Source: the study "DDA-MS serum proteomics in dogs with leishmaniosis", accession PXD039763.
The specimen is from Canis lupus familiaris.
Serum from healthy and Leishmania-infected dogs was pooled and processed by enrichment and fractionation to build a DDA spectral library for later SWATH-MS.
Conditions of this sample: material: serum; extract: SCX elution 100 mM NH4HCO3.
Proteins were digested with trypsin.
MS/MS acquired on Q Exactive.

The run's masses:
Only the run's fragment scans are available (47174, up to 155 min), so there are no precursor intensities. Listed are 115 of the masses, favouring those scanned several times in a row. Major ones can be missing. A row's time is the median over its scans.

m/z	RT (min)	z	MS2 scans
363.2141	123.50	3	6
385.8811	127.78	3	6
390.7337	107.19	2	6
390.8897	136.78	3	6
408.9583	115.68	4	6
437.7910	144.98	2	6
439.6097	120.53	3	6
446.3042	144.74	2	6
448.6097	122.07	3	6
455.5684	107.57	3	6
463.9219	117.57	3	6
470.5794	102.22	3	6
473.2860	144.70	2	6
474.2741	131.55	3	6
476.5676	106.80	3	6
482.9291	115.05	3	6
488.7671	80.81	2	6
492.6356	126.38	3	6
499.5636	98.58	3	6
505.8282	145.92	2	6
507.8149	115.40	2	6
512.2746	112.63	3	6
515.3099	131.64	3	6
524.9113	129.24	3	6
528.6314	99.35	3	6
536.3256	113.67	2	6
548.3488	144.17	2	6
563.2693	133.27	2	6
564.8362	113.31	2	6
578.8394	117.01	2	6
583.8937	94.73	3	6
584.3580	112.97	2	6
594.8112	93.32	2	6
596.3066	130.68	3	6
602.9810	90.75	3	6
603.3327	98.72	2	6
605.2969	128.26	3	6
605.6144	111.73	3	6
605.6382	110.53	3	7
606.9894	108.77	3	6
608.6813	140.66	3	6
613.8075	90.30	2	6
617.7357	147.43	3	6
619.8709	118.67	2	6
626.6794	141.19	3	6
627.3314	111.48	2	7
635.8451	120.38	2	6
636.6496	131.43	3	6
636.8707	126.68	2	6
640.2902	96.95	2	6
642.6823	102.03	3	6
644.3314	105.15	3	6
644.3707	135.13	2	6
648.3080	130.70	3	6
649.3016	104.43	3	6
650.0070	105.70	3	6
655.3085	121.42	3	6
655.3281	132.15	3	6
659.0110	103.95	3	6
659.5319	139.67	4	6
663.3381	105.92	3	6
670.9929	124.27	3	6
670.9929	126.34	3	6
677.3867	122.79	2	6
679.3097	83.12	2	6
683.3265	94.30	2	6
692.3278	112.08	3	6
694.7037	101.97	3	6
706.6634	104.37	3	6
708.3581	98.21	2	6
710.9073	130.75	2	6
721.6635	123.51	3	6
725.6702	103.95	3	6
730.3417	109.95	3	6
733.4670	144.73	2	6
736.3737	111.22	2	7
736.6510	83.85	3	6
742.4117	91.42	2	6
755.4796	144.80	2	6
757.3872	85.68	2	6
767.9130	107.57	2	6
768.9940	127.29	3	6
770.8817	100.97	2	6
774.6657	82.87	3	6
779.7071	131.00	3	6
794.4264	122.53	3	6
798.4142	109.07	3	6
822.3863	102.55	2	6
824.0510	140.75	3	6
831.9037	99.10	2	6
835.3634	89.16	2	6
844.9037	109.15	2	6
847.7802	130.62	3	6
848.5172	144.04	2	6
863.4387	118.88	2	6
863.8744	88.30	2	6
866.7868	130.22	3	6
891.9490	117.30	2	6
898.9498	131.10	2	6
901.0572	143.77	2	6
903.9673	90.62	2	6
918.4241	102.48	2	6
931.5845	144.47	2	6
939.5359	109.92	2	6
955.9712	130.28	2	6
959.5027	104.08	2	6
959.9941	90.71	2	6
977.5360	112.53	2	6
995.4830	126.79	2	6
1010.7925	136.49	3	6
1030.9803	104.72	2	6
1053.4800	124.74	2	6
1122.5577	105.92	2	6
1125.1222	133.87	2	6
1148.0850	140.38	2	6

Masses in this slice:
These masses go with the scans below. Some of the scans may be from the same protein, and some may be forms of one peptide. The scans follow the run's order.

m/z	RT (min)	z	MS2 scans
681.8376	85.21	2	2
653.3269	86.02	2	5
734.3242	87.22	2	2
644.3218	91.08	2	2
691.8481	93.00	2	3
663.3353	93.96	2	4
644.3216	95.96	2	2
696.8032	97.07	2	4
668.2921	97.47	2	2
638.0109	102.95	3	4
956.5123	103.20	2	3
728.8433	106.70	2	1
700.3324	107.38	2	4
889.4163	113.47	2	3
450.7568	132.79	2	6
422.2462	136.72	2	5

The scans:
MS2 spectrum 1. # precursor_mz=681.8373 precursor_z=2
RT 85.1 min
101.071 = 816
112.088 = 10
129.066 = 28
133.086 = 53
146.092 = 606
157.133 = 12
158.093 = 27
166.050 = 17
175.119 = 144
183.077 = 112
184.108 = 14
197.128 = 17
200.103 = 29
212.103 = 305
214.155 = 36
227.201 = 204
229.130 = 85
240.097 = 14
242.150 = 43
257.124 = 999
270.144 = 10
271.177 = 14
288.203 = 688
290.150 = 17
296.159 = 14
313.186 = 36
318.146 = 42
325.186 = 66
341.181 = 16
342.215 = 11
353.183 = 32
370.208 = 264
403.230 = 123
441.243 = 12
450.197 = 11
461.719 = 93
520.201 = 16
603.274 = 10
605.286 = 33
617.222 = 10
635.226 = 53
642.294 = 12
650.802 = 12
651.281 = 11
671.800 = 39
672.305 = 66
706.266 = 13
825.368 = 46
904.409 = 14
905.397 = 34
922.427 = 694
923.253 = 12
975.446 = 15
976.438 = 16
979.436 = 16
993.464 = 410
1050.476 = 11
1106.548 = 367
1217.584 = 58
Matched peaks: b2+ (257.124), a1+ (101.071), y7+ (922.427), y2+ (288.203), y8+ (993.464), y9+ (1106.548), b3+ (370.208), y1+ (175.119), y3+ (403.230), y7++ (461.719), a2+ (229.130), y10-NH3+ (1217.584), y6+ (825.368), internal-QL (242.150), internal-QL-CO (214.155), internal-QLA (313.186), y7-NH3+ (905.397), b3-NH3+ (353.183), y1-NH3+ (158.093), internal-PYSD[+57.0215] (520.201), y8-NH3+ (976.438), y8-H2O+ (975.446), y2-NH3+ (271.177), b2-NH3+ (240.097), y7-H2O+ (904.409), b4+ (441.243), a3+ (342.215), imm. R-NH3 (112.088)
Proposed peptides:
1. QQLAPYSD[+57.0215]DLR 50%

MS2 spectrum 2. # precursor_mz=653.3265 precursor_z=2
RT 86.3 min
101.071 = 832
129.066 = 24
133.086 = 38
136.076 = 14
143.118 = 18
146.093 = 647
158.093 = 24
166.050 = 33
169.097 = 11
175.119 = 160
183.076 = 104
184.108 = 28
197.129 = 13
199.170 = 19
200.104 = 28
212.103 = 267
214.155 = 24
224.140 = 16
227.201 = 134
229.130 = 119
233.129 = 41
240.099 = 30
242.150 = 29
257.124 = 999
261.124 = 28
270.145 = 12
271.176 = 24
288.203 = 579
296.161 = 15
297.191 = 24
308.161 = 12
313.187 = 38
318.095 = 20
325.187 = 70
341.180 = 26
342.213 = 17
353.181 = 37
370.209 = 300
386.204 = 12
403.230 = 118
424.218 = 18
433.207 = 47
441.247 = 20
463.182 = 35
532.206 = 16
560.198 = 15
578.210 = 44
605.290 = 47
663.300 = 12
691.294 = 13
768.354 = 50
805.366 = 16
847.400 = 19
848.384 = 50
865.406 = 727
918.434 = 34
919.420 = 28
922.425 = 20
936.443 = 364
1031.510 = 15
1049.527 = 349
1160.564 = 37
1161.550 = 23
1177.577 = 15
Matched peaks: b2+ (257.124), a1+ (101.071), y7+ (865.406), y2+ (288.203), y8+ (936.443), y9+ (1049.527), b3+ (370.209), y1+ (175.119), a2+ (229.130), y3+ (403.230), y6+ (768.354), y7-NH3+ (848.384), y5+ (605.290), y7++ (433.207), internal-PYSDD (578.210), internal-PY-CO (233.129), internal-QLA (313.187), b3-NH3+ (353.181), y10-NH3+ (1160.564), internal-PYSD (463.182), y8-H2O+ (918.434), b2-NH3+ (240.099), internal-QL (242.150), y8-NH3+ (919.420), internal-PY (261.124), y2-NH3+ (271.176), internal-QL-CO (214.155), y1-NH3+ (158.093), b4+ (441.247), internal-SDD (318.095), y7-H2O+ (847.400), b4-NH3+ (424.218), a3+ (342.213), y10+ (1177.577), y9-H2O+ (1031.510), imm. Y (136.076), internal-PYSDDL (691.294), y3-NH3+ (386.204), internal-AP (169.097)
Proposed peptides:
1. QQLAPYSDDLR 99%

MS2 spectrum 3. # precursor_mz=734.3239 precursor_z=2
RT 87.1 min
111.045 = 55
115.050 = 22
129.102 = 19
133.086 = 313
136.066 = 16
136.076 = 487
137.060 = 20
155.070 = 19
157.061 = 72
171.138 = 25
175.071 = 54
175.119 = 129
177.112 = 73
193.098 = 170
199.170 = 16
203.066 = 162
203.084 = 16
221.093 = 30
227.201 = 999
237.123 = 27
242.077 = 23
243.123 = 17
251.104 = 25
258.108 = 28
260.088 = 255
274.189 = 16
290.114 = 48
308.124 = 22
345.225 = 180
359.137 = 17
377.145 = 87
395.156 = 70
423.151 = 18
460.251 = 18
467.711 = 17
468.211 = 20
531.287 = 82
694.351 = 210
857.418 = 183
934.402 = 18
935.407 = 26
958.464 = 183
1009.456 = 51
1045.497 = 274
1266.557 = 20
Matched peaks: imm. Y (136.076), y9+ (1045.497), internal-DGS (260.088), y6+ (694.351), y7+ (857.418), y8+ (958.464), y3+ (345.225), y1+ (175.119), y5+ (531.287), a4+ (395.156), internal-ADA (258.108), a2+ (251.104), internal-DGS-H2O (242.077), a3+ (308.124), y4+ (460.251), b4+ (423.151), y2+ (274.189)
Proposed peptides:
1. YDGSSTYYADAVR 99%

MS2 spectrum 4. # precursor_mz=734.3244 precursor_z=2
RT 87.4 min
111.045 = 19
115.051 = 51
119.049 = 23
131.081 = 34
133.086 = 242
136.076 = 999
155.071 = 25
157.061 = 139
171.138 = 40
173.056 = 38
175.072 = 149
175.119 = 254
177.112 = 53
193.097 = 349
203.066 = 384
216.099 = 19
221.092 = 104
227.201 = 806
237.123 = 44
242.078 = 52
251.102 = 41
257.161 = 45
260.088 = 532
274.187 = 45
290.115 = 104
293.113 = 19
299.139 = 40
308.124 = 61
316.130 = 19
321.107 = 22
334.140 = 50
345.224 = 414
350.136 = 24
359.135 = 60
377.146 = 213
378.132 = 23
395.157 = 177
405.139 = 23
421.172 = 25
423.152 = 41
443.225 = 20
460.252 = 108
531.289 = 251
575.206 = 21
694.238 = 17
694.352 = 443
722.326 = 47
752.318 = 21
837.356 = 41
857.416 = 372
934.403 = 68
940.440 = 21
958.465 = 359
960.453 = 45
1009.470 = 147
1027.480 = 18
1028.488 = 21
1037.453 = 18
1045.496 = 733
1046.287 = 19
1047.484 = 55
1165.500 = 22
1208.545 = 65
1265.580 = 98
The same precursor as scan 3 and at about the same time. The peaks in common include scan 3's y2+, y3+, y4+, y5+, y6+, y7+, y8+ and y9+.
Matched peaks: imm. Y (136.076), y9+ (1045.496), internal-DGS (260.088), y6+ (694.352), y3+ (345.224), y7+ (857.416), y8+ (958.465), y1+ (175.119), y5+ (531.289), a4+ (395.157), internal-SS (175.072), internal-SS-H2O (157.061), y4+ (460.252), a3+ (308.124), internal-DGS-H2O (242.078), y2-NH3+ (257.161), y2+ (274.187), a2+ (251.102), b4+ (423.152), internal-DG (173.056), internal-YADA (421.172), internal-YAD (350.136), b4-H2O+ (405.139), y9-H2O+ M+1 (1028.488), y4-NH3+ (443.225), y9-H2O+ (1027.480)
Proposed peptides:
1. YDGSSTYYADAVR 98%

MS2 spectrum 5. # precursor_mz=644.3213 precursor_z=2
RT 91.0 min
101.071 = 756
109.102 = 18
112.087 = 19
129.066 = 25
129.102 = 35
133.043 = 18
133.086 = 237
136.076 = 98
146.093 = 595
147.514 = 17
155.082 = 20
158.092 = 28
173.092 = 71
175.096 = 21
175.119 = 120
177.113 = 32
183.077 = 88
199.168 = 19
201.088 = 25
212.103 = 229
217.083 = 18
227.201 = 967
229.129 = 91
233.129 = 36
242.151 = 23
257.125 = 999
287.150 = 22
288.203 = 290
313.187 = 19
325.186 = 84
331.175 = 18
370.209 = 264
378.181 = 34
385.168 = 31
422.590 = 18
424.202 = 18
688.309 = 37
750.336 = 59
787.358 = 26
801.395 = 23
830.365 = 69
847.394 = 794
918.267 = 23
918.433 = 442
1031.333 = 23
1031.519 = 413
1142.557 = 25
Matched peaks: b2+ (257.125), y7+ (847.394), a1+ (101.071), y8+ (918.433), y9+ (1031.519), y2+ (288.203), b3+ (370.209), y1+ (175.119), imm. Y (136.076), a2+ (229.129), y7-NH3+ (830.365), y6+ (750.336), y1-NH3+ (158.092), y10-NH3+ (1142.557), internal-QL (242.151), internal-QLA (313.187), imm. R-NH3 (112.087), y7++ (424.202)
Proposed peptides:
1. QQLAPYSDD[-18.0106]LR 40%
2. QQLAPYSD[-18.0106]DLR 40%
3. QQLAPYS[-18.0106]DDLR 10%

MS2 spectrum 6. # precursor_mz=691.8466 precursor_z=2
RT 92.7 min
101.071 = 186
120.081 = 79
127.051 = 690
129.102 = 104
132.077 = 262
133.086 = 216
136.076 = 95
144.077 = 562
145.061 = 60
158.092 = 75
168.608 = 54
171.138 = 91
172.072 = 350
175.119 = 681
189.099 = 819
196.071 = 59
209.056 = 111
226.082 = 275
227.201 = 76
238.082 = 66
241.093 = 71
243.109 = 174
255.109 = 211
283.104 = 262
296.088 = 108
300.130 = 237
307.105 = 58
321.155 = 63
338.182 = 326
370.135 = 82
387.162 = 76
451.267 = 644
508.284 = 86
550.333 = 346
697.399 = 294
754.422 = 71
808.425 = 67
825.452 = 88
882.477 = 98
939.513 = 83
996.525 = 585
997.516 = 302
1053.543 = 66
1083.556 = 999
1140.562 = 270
Matched peaks: y9+ (1083.556), internal-SG-H2O (127.051), y1+ (175.119), y3+ (451.267), y8+ (996.525), a1+ (144.077), b1+ (172.072), y4+ (550.333), y2+ (338.182), y5+ (697.399), b2-NH3+ (283.104), b2+ (300.130), imm. Q (101.071), internal-NQ (243.109), imm. Y (136.076), y7+ (939.513), b3-NH3+ (370.135), imm. F (120.081), b3+ (387.162), y1-NH3+ (158.092), y2-NH3+ (321.155), internal-SG (145.061)
Proposed peptides:
1. [+57.0215]-NQSGNQFVLYR 75%

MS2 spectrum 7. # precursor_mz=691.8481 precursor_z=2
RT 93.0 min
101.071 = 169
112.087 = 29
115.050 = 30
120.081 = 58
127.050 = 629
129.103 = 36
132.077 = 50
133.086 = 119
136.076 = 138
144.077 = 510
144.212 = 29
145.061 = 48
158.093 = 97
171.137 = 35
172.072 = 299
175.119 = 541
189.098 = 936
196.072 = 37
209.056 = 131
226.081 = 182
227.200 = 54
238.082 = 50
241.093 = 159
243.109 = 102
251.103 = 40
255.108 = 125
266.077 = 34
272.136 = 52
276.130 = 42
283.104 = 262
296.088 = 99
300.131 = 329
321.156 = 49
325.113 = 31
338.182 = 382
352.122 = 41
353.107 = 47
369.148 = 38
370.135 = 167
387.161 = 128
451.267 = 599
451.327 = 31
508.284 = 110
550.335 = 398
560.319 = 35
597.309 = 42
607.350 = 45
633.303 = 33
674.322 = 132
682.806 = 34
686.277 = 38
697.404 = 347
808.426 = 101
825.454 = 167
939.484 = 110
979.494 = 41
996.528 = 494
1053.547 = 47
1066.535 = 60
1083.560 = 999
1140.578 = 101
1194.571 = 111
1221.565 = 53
Matched peaks: y9+ (1083.560), internal-SG-H2O (127.050), y3+ (451.267), y1+ (175.119), a1+ (144.077), y8+ (996.528), y4+ (550.335), y2+ (338.182), y5+ (697.404), b2+ (300.131), b1+ (172.072), b2-NH3+ (283.104), imm. Q (101.071), y6+ (825.454), b3-NH3+ (370.135), imm. Y (136.076), b3+ (387.161), internal-NQ (243.109), y1-NH3+ (158.093), y9-NH3+ (1066.535), imm. F (120.081), a2+ (272.136), y2-NH3+ (321.156), internal-SG (145.061), y10-H2O++ (597.309), y8-NH3+ (979.494), b3-H2O+ (369.148), imm. R-NH3 (112.087)
Proposed peptides:
1. [+57.0215]-NQSGNQFVLYR 75%

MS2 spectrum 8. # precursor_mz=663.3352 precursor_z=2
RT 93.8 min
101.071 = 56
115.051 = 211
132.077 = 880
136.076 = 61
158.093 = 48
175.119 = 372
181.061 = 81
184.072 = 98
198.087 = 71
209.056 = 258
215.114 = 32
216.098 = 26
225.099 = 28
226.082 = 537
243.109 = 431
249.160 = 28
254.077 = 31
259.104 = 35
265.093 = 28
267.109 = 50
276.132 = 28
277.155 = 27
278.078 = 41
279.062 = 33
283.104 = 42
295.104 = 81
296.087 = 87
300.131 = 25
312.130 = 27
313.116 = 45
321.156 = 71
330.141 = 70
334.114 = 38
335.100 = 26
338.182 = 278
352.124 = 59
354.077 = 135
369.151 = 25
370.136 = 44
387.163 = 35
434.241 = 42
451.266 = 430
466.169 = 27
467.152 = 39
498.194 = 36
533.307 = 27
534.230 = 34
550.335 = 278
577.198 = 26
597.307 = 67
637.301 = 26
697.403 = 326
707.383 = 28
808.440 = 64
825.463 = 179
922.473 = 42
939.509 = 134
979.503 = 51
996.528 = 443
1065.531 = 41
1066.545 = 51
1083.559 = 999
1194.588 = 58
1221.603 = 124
Matched peaks: y9+ (1083.559), b2-NH3+ (226.082), y8+ (996.528), b2+ (243.109), y3+ (451.266), y1+ (175.119), y5+ (697.403), y4+ (550.335), y2+ (338.182), y6+ (825.463), y7+ (939.509), y2-NH3+ (321.156), internal-QS-H2O (198.087), b3+ (330.141), y10-H2O++ (597.307), y6-NH3+ (808.440), imm. Y (136.076), y10-NH3+ (1194.588), imm. Q (101.071), y8-NH3+ (979.503), y1-NH3+ (158.093), b3-NH3+ (313.116), b4-NH3+ (370.136), y3-NH3+ (434.241), y7-NH3+ (922.473), internal-SGN (259.104), b4+ (387.163), a2+ (215.114), b2-H2O+ (225.099), internal-LY-CO (249.160), internal-QF (276.132), internal-LY (277.155), b3-H2O+ (312.130), y4-NH3+ (533.307), internal-QS (216.098), b4-H2O+ (369.151), internal-GNQ (300.131)
Proposed peptides:
1. NQSGNQFVLYR 99%

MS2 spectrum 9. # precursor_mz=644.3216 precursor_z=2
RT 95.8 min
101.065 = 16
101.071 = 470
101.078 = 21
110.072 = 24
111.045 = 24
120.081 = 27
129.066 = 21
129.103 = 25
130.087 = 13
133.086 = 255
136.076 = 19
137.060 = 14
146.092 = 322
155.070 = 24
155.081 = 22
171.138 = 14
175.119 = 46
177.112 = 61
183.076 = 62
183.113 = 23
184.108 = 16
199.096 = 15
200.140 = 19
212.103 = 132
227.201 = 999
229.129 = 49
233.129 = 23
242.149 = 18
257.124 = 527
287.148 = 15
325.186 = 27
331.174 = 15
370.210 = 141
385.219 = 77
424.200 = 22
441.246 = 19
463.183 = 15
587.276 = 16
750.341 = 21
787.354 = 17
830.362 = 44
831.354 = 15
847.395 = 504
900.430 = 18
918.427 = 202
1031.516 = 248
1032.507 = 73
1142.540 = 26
Compared with scan 2, this peptide measures about 18.01 Da lighter. Shared peaks include scan 2's b2+, b3+, b4+ and y1+. Shifted by that mass, divided by the ion's charge: scan 2's y3+ to 385.219, y5+ to 587.276, y6+ to 750.341, y7+ to 847.395, y7++ to 424.200.
Matched peaks: b2+ (257.124), y7+ (847.395), a1+ (101.071), y9+ (1031.516), y8+ (918.427), b3+ (370.210), y3+ (385.219), a2+ (229.129), y1+ (175.119), y7-NH3+ (830.362), y10-NH3+ (1142.540), y7++ (424.200), y6+ (750.341), b4+ (441.246), imm. Y (136.076), internal-QL (242.149), y5+ (587.276), internal-PYSD (463.183)
Proposed peptides:
1. QQLAPYSDD[-18.0106]LR 85%

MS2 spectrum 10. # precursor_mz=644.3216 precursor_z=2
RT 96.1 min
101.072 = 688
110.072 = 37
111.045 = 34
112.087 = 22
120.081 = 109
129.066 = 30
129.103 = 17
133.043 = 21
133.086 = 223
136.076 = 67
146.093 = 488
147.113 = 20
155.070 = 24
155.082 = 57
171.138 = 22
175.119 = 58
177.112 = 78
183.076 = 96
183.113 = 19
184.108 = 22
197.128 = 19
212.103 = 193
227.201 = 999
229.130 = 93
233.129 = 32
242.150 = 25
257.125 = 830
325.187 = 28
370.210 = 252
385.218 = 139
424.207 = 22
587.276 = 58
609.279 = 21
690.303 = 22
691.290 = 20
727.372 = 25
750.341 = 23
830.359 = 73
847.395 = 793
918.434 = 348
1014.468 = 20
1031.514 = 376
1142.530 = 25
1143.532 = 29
The same precursor as scan 9 and at about the same time. The peaks in common include that scan's y1+, y3+, y5+, y6+, y7+, y7++, y8+ and y9+.
Matched peaks: b2+ (257.125), y7+ (847.395), a1+ (101.072), y9+ (1031.514), y8+ (918.434), b3+ (370.210), y3+ (385.218), a2+ (229.130), y7-NH3+ (830.359), imm. Y (136.076), y1+ (175.119), y5+ (587.276), internal-QL (242.150), y6+ (750.341), imm. R-NH3 (112.087), y7++ (424.207)
Proposed peptides:
1. QQLAPYSDD[-18.0106]LR 85%

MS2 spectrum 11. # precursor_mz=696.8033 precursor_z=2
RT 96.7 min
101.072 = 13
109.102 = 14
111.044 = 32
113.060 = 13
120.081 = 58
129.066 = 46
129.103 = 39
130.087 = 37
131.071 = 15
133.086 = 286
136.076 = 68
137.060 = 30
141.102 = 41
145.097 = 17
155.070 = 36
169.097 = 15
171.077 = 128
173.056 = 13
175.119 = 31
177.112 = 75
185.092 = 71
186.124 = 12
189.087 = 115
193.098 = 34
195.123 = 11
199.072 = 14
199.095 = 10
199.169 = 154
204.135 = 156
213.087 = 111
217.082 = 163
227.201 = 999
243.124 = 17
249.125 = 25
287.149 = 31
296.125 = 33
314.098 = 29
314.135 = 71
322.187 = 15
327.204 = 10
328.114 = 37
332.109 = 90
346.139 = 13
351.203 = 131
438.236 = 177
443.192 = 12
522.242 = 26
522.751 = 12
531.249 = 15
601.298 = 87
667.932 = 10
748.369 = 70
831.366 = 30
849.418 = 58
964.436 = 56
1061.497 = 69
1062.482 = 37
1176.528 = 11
Matched peaks: -
Proposed peptides: unidentified

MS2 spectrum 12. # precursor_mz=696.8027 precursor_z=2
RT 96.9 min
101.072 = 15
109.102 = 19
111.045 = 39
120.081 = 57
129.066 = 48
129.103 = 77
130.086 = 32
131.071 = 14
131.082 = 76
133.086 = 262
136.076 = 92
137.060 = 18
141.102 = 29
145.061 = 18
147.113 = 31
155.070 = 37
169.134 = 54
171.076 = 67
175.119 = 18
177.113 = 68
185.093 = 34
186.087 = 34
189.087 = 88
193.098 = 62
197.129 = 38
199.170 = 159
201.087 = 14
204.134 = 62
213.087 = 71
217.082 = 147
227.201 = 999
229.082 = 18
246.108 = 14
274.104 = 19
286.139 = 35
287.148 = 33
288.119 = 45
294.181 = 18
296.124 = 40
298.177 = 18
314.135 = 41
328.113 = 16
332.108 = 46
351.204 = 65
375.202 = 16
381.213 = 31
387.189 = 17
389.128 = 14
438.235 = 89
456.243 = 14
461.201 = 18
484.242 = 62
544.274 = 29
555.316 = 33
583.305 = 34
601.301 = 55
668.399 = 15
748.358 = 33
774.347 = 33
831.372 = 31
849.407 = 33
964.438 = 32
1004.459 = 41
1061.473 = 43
Matched peaks: -
Proposed peptides: unidentified

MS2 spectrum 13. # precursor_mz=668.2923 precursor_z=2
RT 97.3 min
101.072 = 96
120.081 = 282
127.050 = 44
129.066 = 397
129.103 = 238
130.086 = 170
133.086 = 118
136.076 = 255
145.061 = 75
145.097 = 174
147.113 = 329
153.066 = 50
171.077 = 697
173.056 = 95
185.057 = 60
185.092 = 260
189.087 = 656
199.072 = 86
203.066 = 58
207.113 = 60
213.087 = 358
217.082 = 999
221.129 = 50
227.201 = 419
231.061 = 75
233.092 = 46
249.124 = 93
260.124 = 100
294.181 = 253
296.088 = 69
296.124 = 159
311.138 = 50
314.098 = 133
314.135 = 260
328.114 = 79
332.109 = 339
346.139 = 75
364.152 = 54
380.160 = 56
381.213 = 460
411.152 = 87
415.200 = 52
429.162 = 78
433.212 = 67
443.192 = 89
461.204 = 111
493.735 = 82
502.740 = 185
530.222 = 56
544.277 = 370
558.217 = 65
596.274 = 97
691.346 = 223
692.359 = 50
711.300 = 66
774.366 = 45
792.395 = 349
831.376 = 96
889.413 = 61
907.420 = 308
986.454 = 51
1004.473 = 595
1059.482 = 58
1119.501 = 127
Matched peaks: b2+ (217.082), a2+ (189.087), y8+ (1004.473), y3+ (381.213), y4+ (544.277), internal-DP (213.087), y6+ (792.395), b3+ (332.109), y1+ (147.113), y7+ (907.420), imm. F (120.081), internal-PDT (314.135), internal-DP-CO (185.092), imm. Y (136.076), y2+ (294.181), y1-H2O+ (129.103), y5+ (691.346), y8++ (502.740), y1-NH3+ (130.086), internal-PDT-H2O (296.124), b3-H2O+ (314.098), y9+ (1119.501), internal-PDTF (461.204), internal-TF (249.124), b4-H2O+ (411.152), b2-H2O+ (199.072), y8-H2O++ (493.735), internal-DDP (328.114), b4+ (429.162), internal-DD (231.061), internal-DTF-H2O (346.139), internal-PDTFYS (711.300), y7-H2O+ (889.413), internal-DD-CO (203.066), internal-DTF (364.152), y8-H2O+ (986.454), internal-FY (311.138), internal-TF-CO (221.129)
Proposed peptides:
1. TDDPDTFYSFK 99%

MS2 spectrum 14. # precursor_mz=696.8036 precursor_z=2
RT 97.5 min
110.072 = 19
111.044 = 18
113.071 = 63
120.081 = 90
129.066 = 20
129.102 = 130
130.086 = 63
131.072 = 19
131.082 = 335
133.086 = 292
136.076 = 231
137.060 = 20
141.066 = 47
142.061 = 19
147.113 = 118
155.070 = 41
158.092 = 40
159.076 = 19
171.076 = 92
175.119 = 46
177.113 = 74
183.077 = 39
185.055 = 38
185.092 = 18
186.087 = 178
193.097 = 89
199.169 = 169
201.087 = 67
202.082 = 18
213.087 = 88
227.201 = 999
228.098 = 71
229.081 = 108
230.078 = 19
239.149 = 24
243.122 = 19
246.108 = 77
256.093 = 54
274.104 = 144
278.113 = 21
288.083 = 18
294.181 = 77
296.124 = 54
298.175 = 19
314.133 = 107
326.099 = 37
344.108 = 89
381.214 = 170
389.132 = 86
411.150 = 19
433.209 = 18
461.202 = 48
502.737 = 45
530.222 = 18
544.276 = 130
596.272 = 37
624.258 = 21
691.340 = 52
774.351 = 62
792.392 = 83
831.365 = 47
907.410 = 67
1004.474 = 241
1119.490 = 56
Compared with scan 13, this peptide measures about 57.02 Da heavier. The peaks in common include scan 13's y3+, y4+, y5+, y6+, y7+, y8+, y8++ and y9+. Moved by the same mass: scan 13's b2+ to 274.104, b3+ to 389.132.
Matched peaks: a1+ (131.082), y8+ (1004.474), imm. Y (136.076), y3+ (381.214), b2+ (274.104), y1-H2O+ (129.102), y4+ (544.276), y1+ (147.113), internal-PDT (314.133), imm. F (120.081), b3+ (389.132), y6+ (792.392), a2+ (246.108), y2+ (294.181), y7+ (907.410), y1-NH3+ (130.086), y9+ (1119.490), internal-PDT-H2O (296.124), b2-H2O+ (256.093), y5+ (691.340), internal-PDTF (461.202), y8++ (502.737), b1+ (159.076)
Proposed peptides:
1. [+57.0215]-TDDPDTFYSFK 80%

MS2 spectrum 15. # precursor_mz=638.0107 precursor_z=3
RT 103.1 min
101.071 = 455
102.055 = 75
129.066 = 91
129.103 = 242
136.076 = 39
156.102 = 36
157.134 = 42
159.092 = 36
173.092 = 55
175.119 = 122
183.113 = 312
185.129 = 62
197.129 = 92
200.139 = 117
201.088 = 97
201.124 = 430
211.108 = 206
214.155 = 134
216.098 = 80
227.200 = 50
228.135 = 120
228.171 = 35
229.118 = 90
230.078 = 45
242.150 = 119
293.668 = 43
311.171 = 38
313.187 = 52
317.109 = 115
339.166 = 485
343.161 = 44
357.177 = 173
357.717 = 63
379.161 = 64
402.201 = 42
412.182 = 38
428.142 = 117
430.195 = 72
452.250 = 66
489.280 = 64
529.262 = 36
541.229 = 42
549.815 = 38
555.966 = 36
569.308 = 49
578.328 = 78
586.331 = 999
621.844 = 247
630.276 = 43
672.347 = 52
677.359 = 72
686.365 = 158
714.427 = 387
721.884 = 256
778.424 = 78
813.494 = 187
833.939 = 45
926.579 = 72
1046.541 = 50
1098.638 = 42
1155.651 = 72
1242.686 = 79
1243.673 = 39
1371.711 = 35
Matched peaks: y6+ (586.331), b3-H2O+ (339.166), imm. Q (101.071), a2+ (201.124), y7+ (714.427), y15++ (721.884), y13++ (621.844), b2-H2O+ (211.108), y8+ (813.494), b3+ (357.177), y14++ (686.365), internal-QL-CO (214.155), y1+ (175.119), internal-VQ (228.135), internal-QL (242.150), internal-VQ-CO (200.139), internal-SGGD (317.109), internal-AE (201.088), b2+ (229.118), y13+ (1242.686), y12++ (578.328), y16++ (778.424), a1+ (102.055), y14-H2O++ (677.359), y9+ (926.579), y12+ (1155.651), b4-H2O+ (452.250), y5+ (489.280), y7++ (357.717), internal-LA (185.129), internal-AE-CO (173.092), internal-QLA (313.187), y6-NH3+ (569.308), y17-NH3++ (833.939), internal-GGD (230.078), internal-GGDL (343.161), y6++ (293.668), internal-LA-CO (157.134), y11++ (549.815), internal-VK (228.171), y14+ (1371.711)
Proposed peptides:
1. EVQLAESGGDLVKPGGSLR 75%

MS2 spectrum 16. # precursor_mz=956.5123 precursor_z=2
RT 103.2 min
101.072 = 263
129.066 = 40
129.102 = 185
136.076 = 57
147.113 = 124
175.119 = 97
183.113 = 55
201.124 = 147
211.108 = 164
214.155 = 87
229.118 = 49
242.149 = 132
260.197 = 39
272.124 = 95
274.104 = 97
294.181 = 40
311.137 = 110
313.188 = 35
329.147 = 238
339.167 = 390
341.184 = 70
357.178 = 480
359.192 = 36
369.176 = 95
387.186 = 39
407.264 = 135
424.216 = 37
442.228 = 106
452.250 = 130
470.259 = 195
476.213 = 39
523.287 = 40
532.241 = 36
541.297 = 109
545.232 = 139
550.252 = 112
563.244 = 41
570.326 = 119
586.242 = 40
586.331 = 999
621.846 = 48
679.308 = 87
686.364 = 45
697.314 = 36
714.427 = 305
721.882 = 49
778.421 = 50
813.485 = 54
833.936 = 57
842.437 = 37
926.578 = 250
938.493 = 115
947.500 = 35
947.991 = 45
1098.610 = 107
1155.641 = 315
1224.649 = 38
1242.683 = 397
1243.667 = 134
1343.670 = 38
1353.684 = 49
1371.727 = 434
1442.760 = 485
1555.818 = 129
Matched peaks: y6+ (586.331), y15+ (1442.760), b3+ (357.178), y14+ (1371.727), y13+ (1242.683), b3-H2O+ (339.167), y12+ (1155.641), y7+ (714.427), imm. Q (101.072), y9+ (926.578), b4+ (470.259), b2-H2O+ (211.108), a2+ (201.124), internal-QL (242.149), b4-H2O+ (452.250), y16+ (1555.818), b5+ (541.297), y11+ (1098.610), internal-QLAE (442.228), y1+ (175.119), internal-ESG (274.104), internal-QL-CO (214.155), y17-NH3++ (833.936), y8+ (813.485), y16++ (778.421), y15++ (721.882), b2+ (229.118), y13++ (621.846), precursor-NH3++ (947.991), y14++ (686.364), b5-H2O+ (523.287), y13-H2O+ (1224.649), internal-QLA (313.188), precursor-H2O++ (947.500)
Proposed peptides:
1. EVQLAESGGDLVKPGGSLR 75%

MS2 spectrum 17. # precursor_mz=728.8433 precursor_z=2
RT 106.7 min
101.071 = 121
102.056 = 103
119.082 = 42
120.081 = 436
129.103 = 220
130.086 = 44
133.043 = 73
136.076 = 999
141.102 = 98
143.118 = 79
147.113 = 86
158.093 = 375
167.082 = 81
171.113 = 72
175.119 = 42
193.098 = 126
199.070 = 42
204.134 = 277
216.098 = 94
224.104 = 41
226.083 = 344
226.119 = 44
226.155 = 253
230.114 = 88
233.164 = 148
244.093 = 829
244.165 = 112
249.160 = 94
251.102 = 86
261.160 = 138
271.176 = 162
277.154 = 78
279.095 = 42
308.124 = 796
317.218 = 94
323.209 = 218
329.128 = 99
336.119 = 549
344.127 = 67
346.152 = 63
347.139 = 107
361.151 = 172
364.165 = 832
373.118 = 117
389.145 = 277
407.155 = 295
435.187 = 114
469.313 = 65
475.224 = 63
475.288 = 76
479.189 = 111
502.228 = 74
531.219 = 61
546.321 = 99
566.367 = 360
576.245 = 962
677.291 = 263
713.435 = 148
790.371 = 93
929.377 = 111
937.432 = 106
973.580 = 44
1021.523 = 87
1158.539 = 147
Matched peaks: imm. Y (136.076), y4+ (576.245), y2+ (364.165), b2+ (244.093), imm. F (120.081), b2-H2O+ (226.083), b3+ (407.155), y1+ (204.134), b3-H2O+ (389.145), y5+ (677.291), internal-LF-CO (233.164), internal-LF (261.160), internal-PDC[+57.0215] (373.118), y3+ (479.189), y2-NH3+ (347.139), y7+ (937.432), a1+ (102.056), internal-YL-CO (249.160), a2+ (216.098), y6+ (790.371), internal-YL (277.154), internal-LFLT (475.288), b4-H2O+ (502.228), imm. C(cam) (133.043), y2-H2O+ (346.152)
Proposed peptides:
1. ENYLFLTPDC[+57.0215]K[+57.0215] 70%
2. ENYLFLTPD[+57.0215]C[+57.0215]K 5%

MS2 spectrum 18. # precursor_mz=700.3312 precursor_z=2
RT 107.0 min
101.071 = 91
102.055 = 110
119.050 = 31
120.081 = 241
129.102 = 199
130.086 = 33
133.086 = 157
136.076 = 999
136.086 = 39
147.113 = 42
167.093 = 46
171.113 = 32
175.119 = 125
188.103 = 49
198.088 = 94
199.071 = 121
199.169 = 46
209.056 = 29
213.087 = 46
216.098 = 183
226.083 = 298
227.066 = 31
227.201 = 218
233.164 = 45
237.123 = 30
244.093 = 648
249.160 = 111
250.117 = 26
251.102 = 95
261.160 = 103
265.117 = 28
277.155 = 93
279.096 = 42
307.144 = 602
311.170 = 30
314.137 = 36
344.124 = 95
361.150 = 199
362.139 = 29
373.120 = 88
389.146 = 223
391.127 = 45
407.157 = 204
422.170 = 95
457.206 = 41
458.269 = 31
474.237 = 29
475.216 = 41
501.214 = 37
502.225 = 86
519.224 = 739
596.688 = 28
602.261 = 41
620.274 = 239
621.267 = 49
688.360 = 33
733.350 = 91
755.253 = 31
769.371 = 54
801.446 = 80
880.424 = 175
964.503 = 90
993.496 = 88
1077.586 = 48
Matched peaks: imm. Y (136.076), y4+ (519.224), b2+ (244.093), y2+ (307.144), b2-H2O+ (226.083), imm. F (120.081), y5+ (620.274), b3-H2O+ (389.146), b3+ (407.157), y1-H2O+ (129.102), a2+ (216.098), y7+ (880.424), internal-YL-CO (249.160), a1+ (102.055), internal-LF (261.160), y3+ (422.170), internal-YL (277.155), y6+ (733.350), y8+ (993.496), internal-PDC[+57.0215] (373.120), b4-H2O+ (502.225), internal-PD (213.087), internal-LF-CO (233.164), y1+ (147.113), y5-H2O+ (602.261), y4-H2O+ (501.214), internal-TPD (314.137), y1-NH3+ (130.086), b2-NH3+ (227.066)
Proposed peptides:
1. ENYLFLTPDC[+57.0215]K 99%

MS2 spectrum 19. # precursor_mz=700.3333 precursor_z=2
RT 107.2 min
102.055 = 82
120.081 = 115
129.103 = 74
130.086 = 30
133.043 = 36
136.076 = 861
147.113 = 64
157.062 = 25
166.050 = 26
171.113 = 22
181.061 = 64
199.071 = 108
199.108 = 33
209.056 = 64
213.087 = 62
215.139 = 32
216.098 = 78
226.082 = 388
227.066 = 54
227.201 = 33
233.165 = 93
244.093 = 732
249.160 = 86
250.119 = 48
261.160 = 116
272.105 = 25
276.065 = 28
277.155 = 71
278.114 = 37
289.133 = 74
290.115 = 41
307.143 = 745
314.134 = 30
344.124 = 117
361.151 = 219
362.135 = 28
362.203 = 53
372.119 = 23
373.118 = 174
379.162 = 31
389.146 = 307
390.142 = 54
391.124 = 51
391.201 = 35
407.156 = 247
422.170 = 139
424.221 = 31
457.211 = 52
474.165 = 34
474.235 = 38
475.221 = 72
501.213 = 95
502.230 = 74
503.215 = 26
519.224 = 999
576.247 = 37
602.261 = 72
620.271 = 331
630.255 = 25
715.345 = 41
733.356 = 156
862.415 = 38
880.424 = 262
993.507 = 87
Same precursor as scan 18 and at about the same time. Shared peaks include that scan's y1+, y2+, y3+, y4+, y5+, y6+, y7+ and y8+.
Matched peaks: y4+ (519.224), imm. Y (136.076), y2+ (307.143), b2+ (244.093), b2-H2O+ (226.082), y5+ (620.271), b3-H2O+ (389.146), y7+ (880.424), b3+ (407.156), internal-PDC[+57.0215] (373.118), y6+ (733.356), y3+ (422.170), internal-LF (261.160), imm. F (120.081), y4-H2O+ (501.213), internal-LF-CO (233.165), y8+ (993.507), internal-YL-CO (249.160), a1+ (102.055), a2+ (216.098), y1-H2O+ (129.103), b4-H2O+ (502.230), y2-H2O+ (289.133), y5-H2O+ (602.261), internal-YL (277.155), y1+ (147.113), internal-PD (213.087), b2-NH3+ (227.066), internal-NY-CO (250.119), y6-H2O+ (715.345), y2-NH3+ (290.115), y7-H2O+ (862.415), internal-NY (278.114), imm. C(cam) (133.043), internal-TPDC[+57.0215] (474.165), internal-TP (199.108), internal-LT (215.139), a3+ (379.162), internal-YLF (424.221), internal-TPD (314.134), y1-NH3+ (130.086), internal-DC[+57.0215] (276.065), b4-NH3+ (503.215), internal-TP-CO (171.113)
Proposed peptides:
1. ENYLFLTPDC[+57.0215]K 99%

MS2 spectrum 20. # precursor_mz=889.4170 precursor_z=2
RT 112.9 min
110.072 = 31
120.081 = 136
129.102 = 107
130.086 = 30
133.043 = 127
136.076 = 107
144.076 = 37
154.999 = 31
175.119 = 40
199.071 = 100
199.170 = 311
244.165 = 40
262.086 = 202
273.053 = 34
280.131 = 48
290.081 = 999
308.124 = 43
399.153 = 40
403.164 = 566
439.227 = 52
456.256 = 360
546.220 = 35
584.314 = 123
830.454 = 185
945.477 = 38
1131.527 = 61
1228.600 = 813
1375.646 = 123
Matched peaks: b2+ (290.081), y11+ (1228.600), b3+ (403.164), y4+ (456.256), a2+ (262.086), y7+ (830.454), imm. F (120.081), a1+ (133.043), y5+ (584.314), y4-NH3+ (439.227), internal-PGED (399.153), y1+ (175.119), y8+ (945.477), internal-PGEDF (546.220)
Proposed peptides:
1. C[+57.0215]ELFPGEDFVQPPSR 99%

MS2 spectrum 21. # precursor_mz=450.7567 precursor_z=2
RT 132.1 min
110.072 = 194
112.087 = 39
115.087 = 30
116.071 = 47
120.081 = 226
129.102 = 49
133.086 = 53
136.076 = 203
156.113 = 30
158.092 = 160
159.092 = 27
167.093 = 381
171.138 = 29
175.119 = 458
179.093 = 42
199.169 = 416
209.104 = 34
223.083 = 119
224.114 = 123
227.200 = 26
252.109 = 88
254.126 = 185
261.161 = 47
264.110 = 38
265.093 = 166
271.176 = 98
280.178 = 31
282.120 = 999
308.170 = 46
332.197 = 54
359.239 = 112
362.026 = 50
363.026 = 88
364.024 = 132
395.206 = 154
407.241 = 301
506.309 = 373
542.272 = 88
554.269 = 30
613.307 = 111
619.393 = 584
Matched peaks: b2+ (282.120), y5+ (619.393), y1+ (175.119), y4+ (506.309), y6++ (407.241), imm. F (120.081), imm. H (110.072), a2+ (254.126), y1-NH3+ (158.092), b3+ (395.206), y3+ (359.239), b5+ (613.307), y2-NH3+ (271.176), b4+ (542.272), internal-LFA (332.197), internal-LF (261.161), internal-H[+57.0215]L (308.170), imm. R-NH3 (112.087), b2-H2O+ (264.110), internal-H[+57.0215]L-CO (280.178)
Proposed peptides:
1. SH[+57.0215]LFALR 75%

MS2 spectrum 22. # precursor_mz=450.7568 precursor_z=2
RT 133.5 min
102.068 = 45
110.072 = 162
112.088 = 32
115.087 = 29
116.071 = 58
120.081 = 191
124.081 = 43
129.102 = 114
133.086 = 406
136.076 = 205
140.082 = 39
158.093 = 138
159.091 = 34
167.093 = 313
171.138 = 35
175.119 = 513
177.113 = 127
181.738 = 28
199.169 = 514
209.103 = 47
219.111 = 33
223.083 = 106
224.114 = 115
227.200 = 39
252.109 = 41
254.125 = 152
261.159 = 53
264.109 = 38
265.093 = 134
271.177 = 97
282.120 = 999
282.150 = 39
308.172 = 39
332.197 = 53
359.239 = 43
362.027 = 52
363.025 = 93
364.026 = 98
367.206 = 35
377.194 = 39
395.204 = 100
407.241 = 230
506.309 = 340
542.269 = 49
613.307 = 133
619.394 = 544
Matched peaks: b2+ (282.120), y5+ (619.394), y1+ (175.119), y4+ (506.309), y6++ (407.241), imm. F (120.081), imm. H (110.072), a2+ (254.125), y1-NH3+ (158.093), b5+ (613.307), b3+ (395.204), y2-NH3+ (271.177), internal-LF (261.159), internal-LFA (332.197), b4+ (542.269), y3+ (359.239), internal-H[+57.0215]L (308.172), b3-H2O+ (377.194), b2-H2O+ (264.109), a3+ (367.206), internal-FA (219.111), imm. R-NH3 (112.088)
Proposed peptides:
1. SH[+57.0215]LFALR 75%

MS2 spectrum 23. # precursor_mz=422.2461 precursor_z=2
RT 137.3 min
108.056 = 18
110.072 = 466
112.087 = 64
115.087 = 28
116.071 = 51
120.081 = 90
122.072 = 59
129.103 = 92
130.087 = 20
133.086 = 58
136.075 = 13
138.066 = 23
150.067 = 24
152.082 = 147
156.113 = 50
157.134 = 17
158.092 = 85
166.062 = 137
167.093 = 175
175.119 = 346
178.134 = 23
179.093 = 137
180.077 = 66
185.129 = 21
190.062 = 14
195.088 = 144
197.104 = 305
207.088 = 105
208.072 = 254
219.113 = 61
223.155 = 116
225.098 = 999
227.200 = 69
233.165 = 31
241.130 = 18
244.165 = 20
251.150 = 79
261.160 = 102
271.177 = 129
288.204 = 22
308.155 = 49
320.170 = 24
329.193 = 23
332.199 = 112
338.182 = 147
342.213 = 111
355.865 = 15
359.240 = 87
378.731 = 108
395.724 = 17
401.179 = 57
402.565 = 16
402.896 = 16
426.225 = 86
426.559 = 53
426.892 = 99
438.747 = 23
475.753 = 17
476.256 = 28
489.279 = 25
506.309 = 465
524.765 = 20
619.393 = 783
Matched peaks: b2+ (225.098), y5+ (619.393), imm. H (110.072), y4+ (506.309), y1+ (175.119), a2+ (197.104), b3+ (338.182), y2-NH3+ (271.177), internal-HL-CO (223.155), internal-LFA (332.199), y3-NH3+ (342.213), y6++ (378.731), b2-H2O+ (207.088), internal-LF (261.160), imm. F (120.081), y3+ (359.240), y1-NH3+ (158.092), internal-HL (251.150), imm. R-NH3 (112.087), internal-FA (219.113), internal-LF-CO (233.165), y4-NH3+ (489.279), b3-H2O+ (320.170), y2+ (288.204), internal-AL (185.129), internal-AL-CO (157.134)
Proposed peptides:
1. SHLFALR 99%

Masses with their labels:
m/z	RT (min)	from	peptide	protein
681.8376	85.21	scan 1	QQLAPYSD[+57.0215]DLR (uncertain)	APOA1 of Bos taurus, a contaminant, if the peptide is right
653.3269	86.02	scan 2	QQLAPYSDDLR	APOA1 of Bos taurus, a contaminant
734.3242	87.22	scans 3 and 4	YDGSSTYYADAVR	Ig-like domain-containing protein (A0A8C0QED4)
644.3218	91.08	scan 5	QQLAPYSDD[-18.0106]LR (site uncertain)	APOA1 of Bos taurus, a contaminant
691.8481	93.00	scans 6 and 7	[+57.0215]-NQSGNQFVLYR (uncertain)	Thiol proteinase inhibitor (A0A8C0SVC3), if the peptide is right
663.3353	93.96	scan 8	NQSGNQFVLYR	Thiol proteinase inhibitor (A0A8C0SVC3)
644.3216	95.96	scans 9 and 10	QQLAPYSDD[-18.0106]LR	APOA1 of Bos taurus, a contaminant
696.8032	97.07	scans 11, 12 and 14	[+57.0215]-TDDPDTFYSFK (uncertain)	Thiol proteinase inhibitor (A0A8C0SVC3), if the peptide is right
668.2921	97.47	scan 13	TDDPDTFYSFK	Thiol proteinase inhibitor (A0A8C0SVC3)
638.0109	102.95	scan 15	EVQLAESGGDLVKPGGSLR (uncertain)	-
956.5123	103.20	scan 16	EVQLAESGGDLVKPGGSLR (uncertain)	-
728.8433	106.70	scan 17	ENYLFLTPDC[+57.0215]K[+57.0215] (uncertain)	Thiol proteinase inhibitor (A0A8C0SVC3), if the peptide is right
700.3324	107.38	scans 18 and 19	ENYLFLTPDC[+57.0215]K	Thiol proteinase inhibitor (A0A8C0SVC3)
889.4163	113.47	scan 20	C[+57.0215]ELFPGEDFVQPPSR	Thiol proteinase inhibitor (A0A8C0SVC3)
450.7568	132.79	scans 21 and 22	SH[+57.0215]LFALR (uncertain)	Thiol proteinase inhibitor (A0A8C0SVC3), if the peptide is right
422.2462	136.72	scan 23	SHLFALR	Thiol proteinase inhibitor (A0A8C0SVC3)

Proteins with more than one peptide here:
- Scans 8, 13, 18, 19, 20 and 23: 5 peptides of Thiol proteinase inhibitor (A0A8C0SVC3). These scans cover residues 48-58, 65-75, 174-180, 209-219 and 248-262 of its 650 residues. Scans 6, 7, 14, 17, 21 and 22 may belong here too.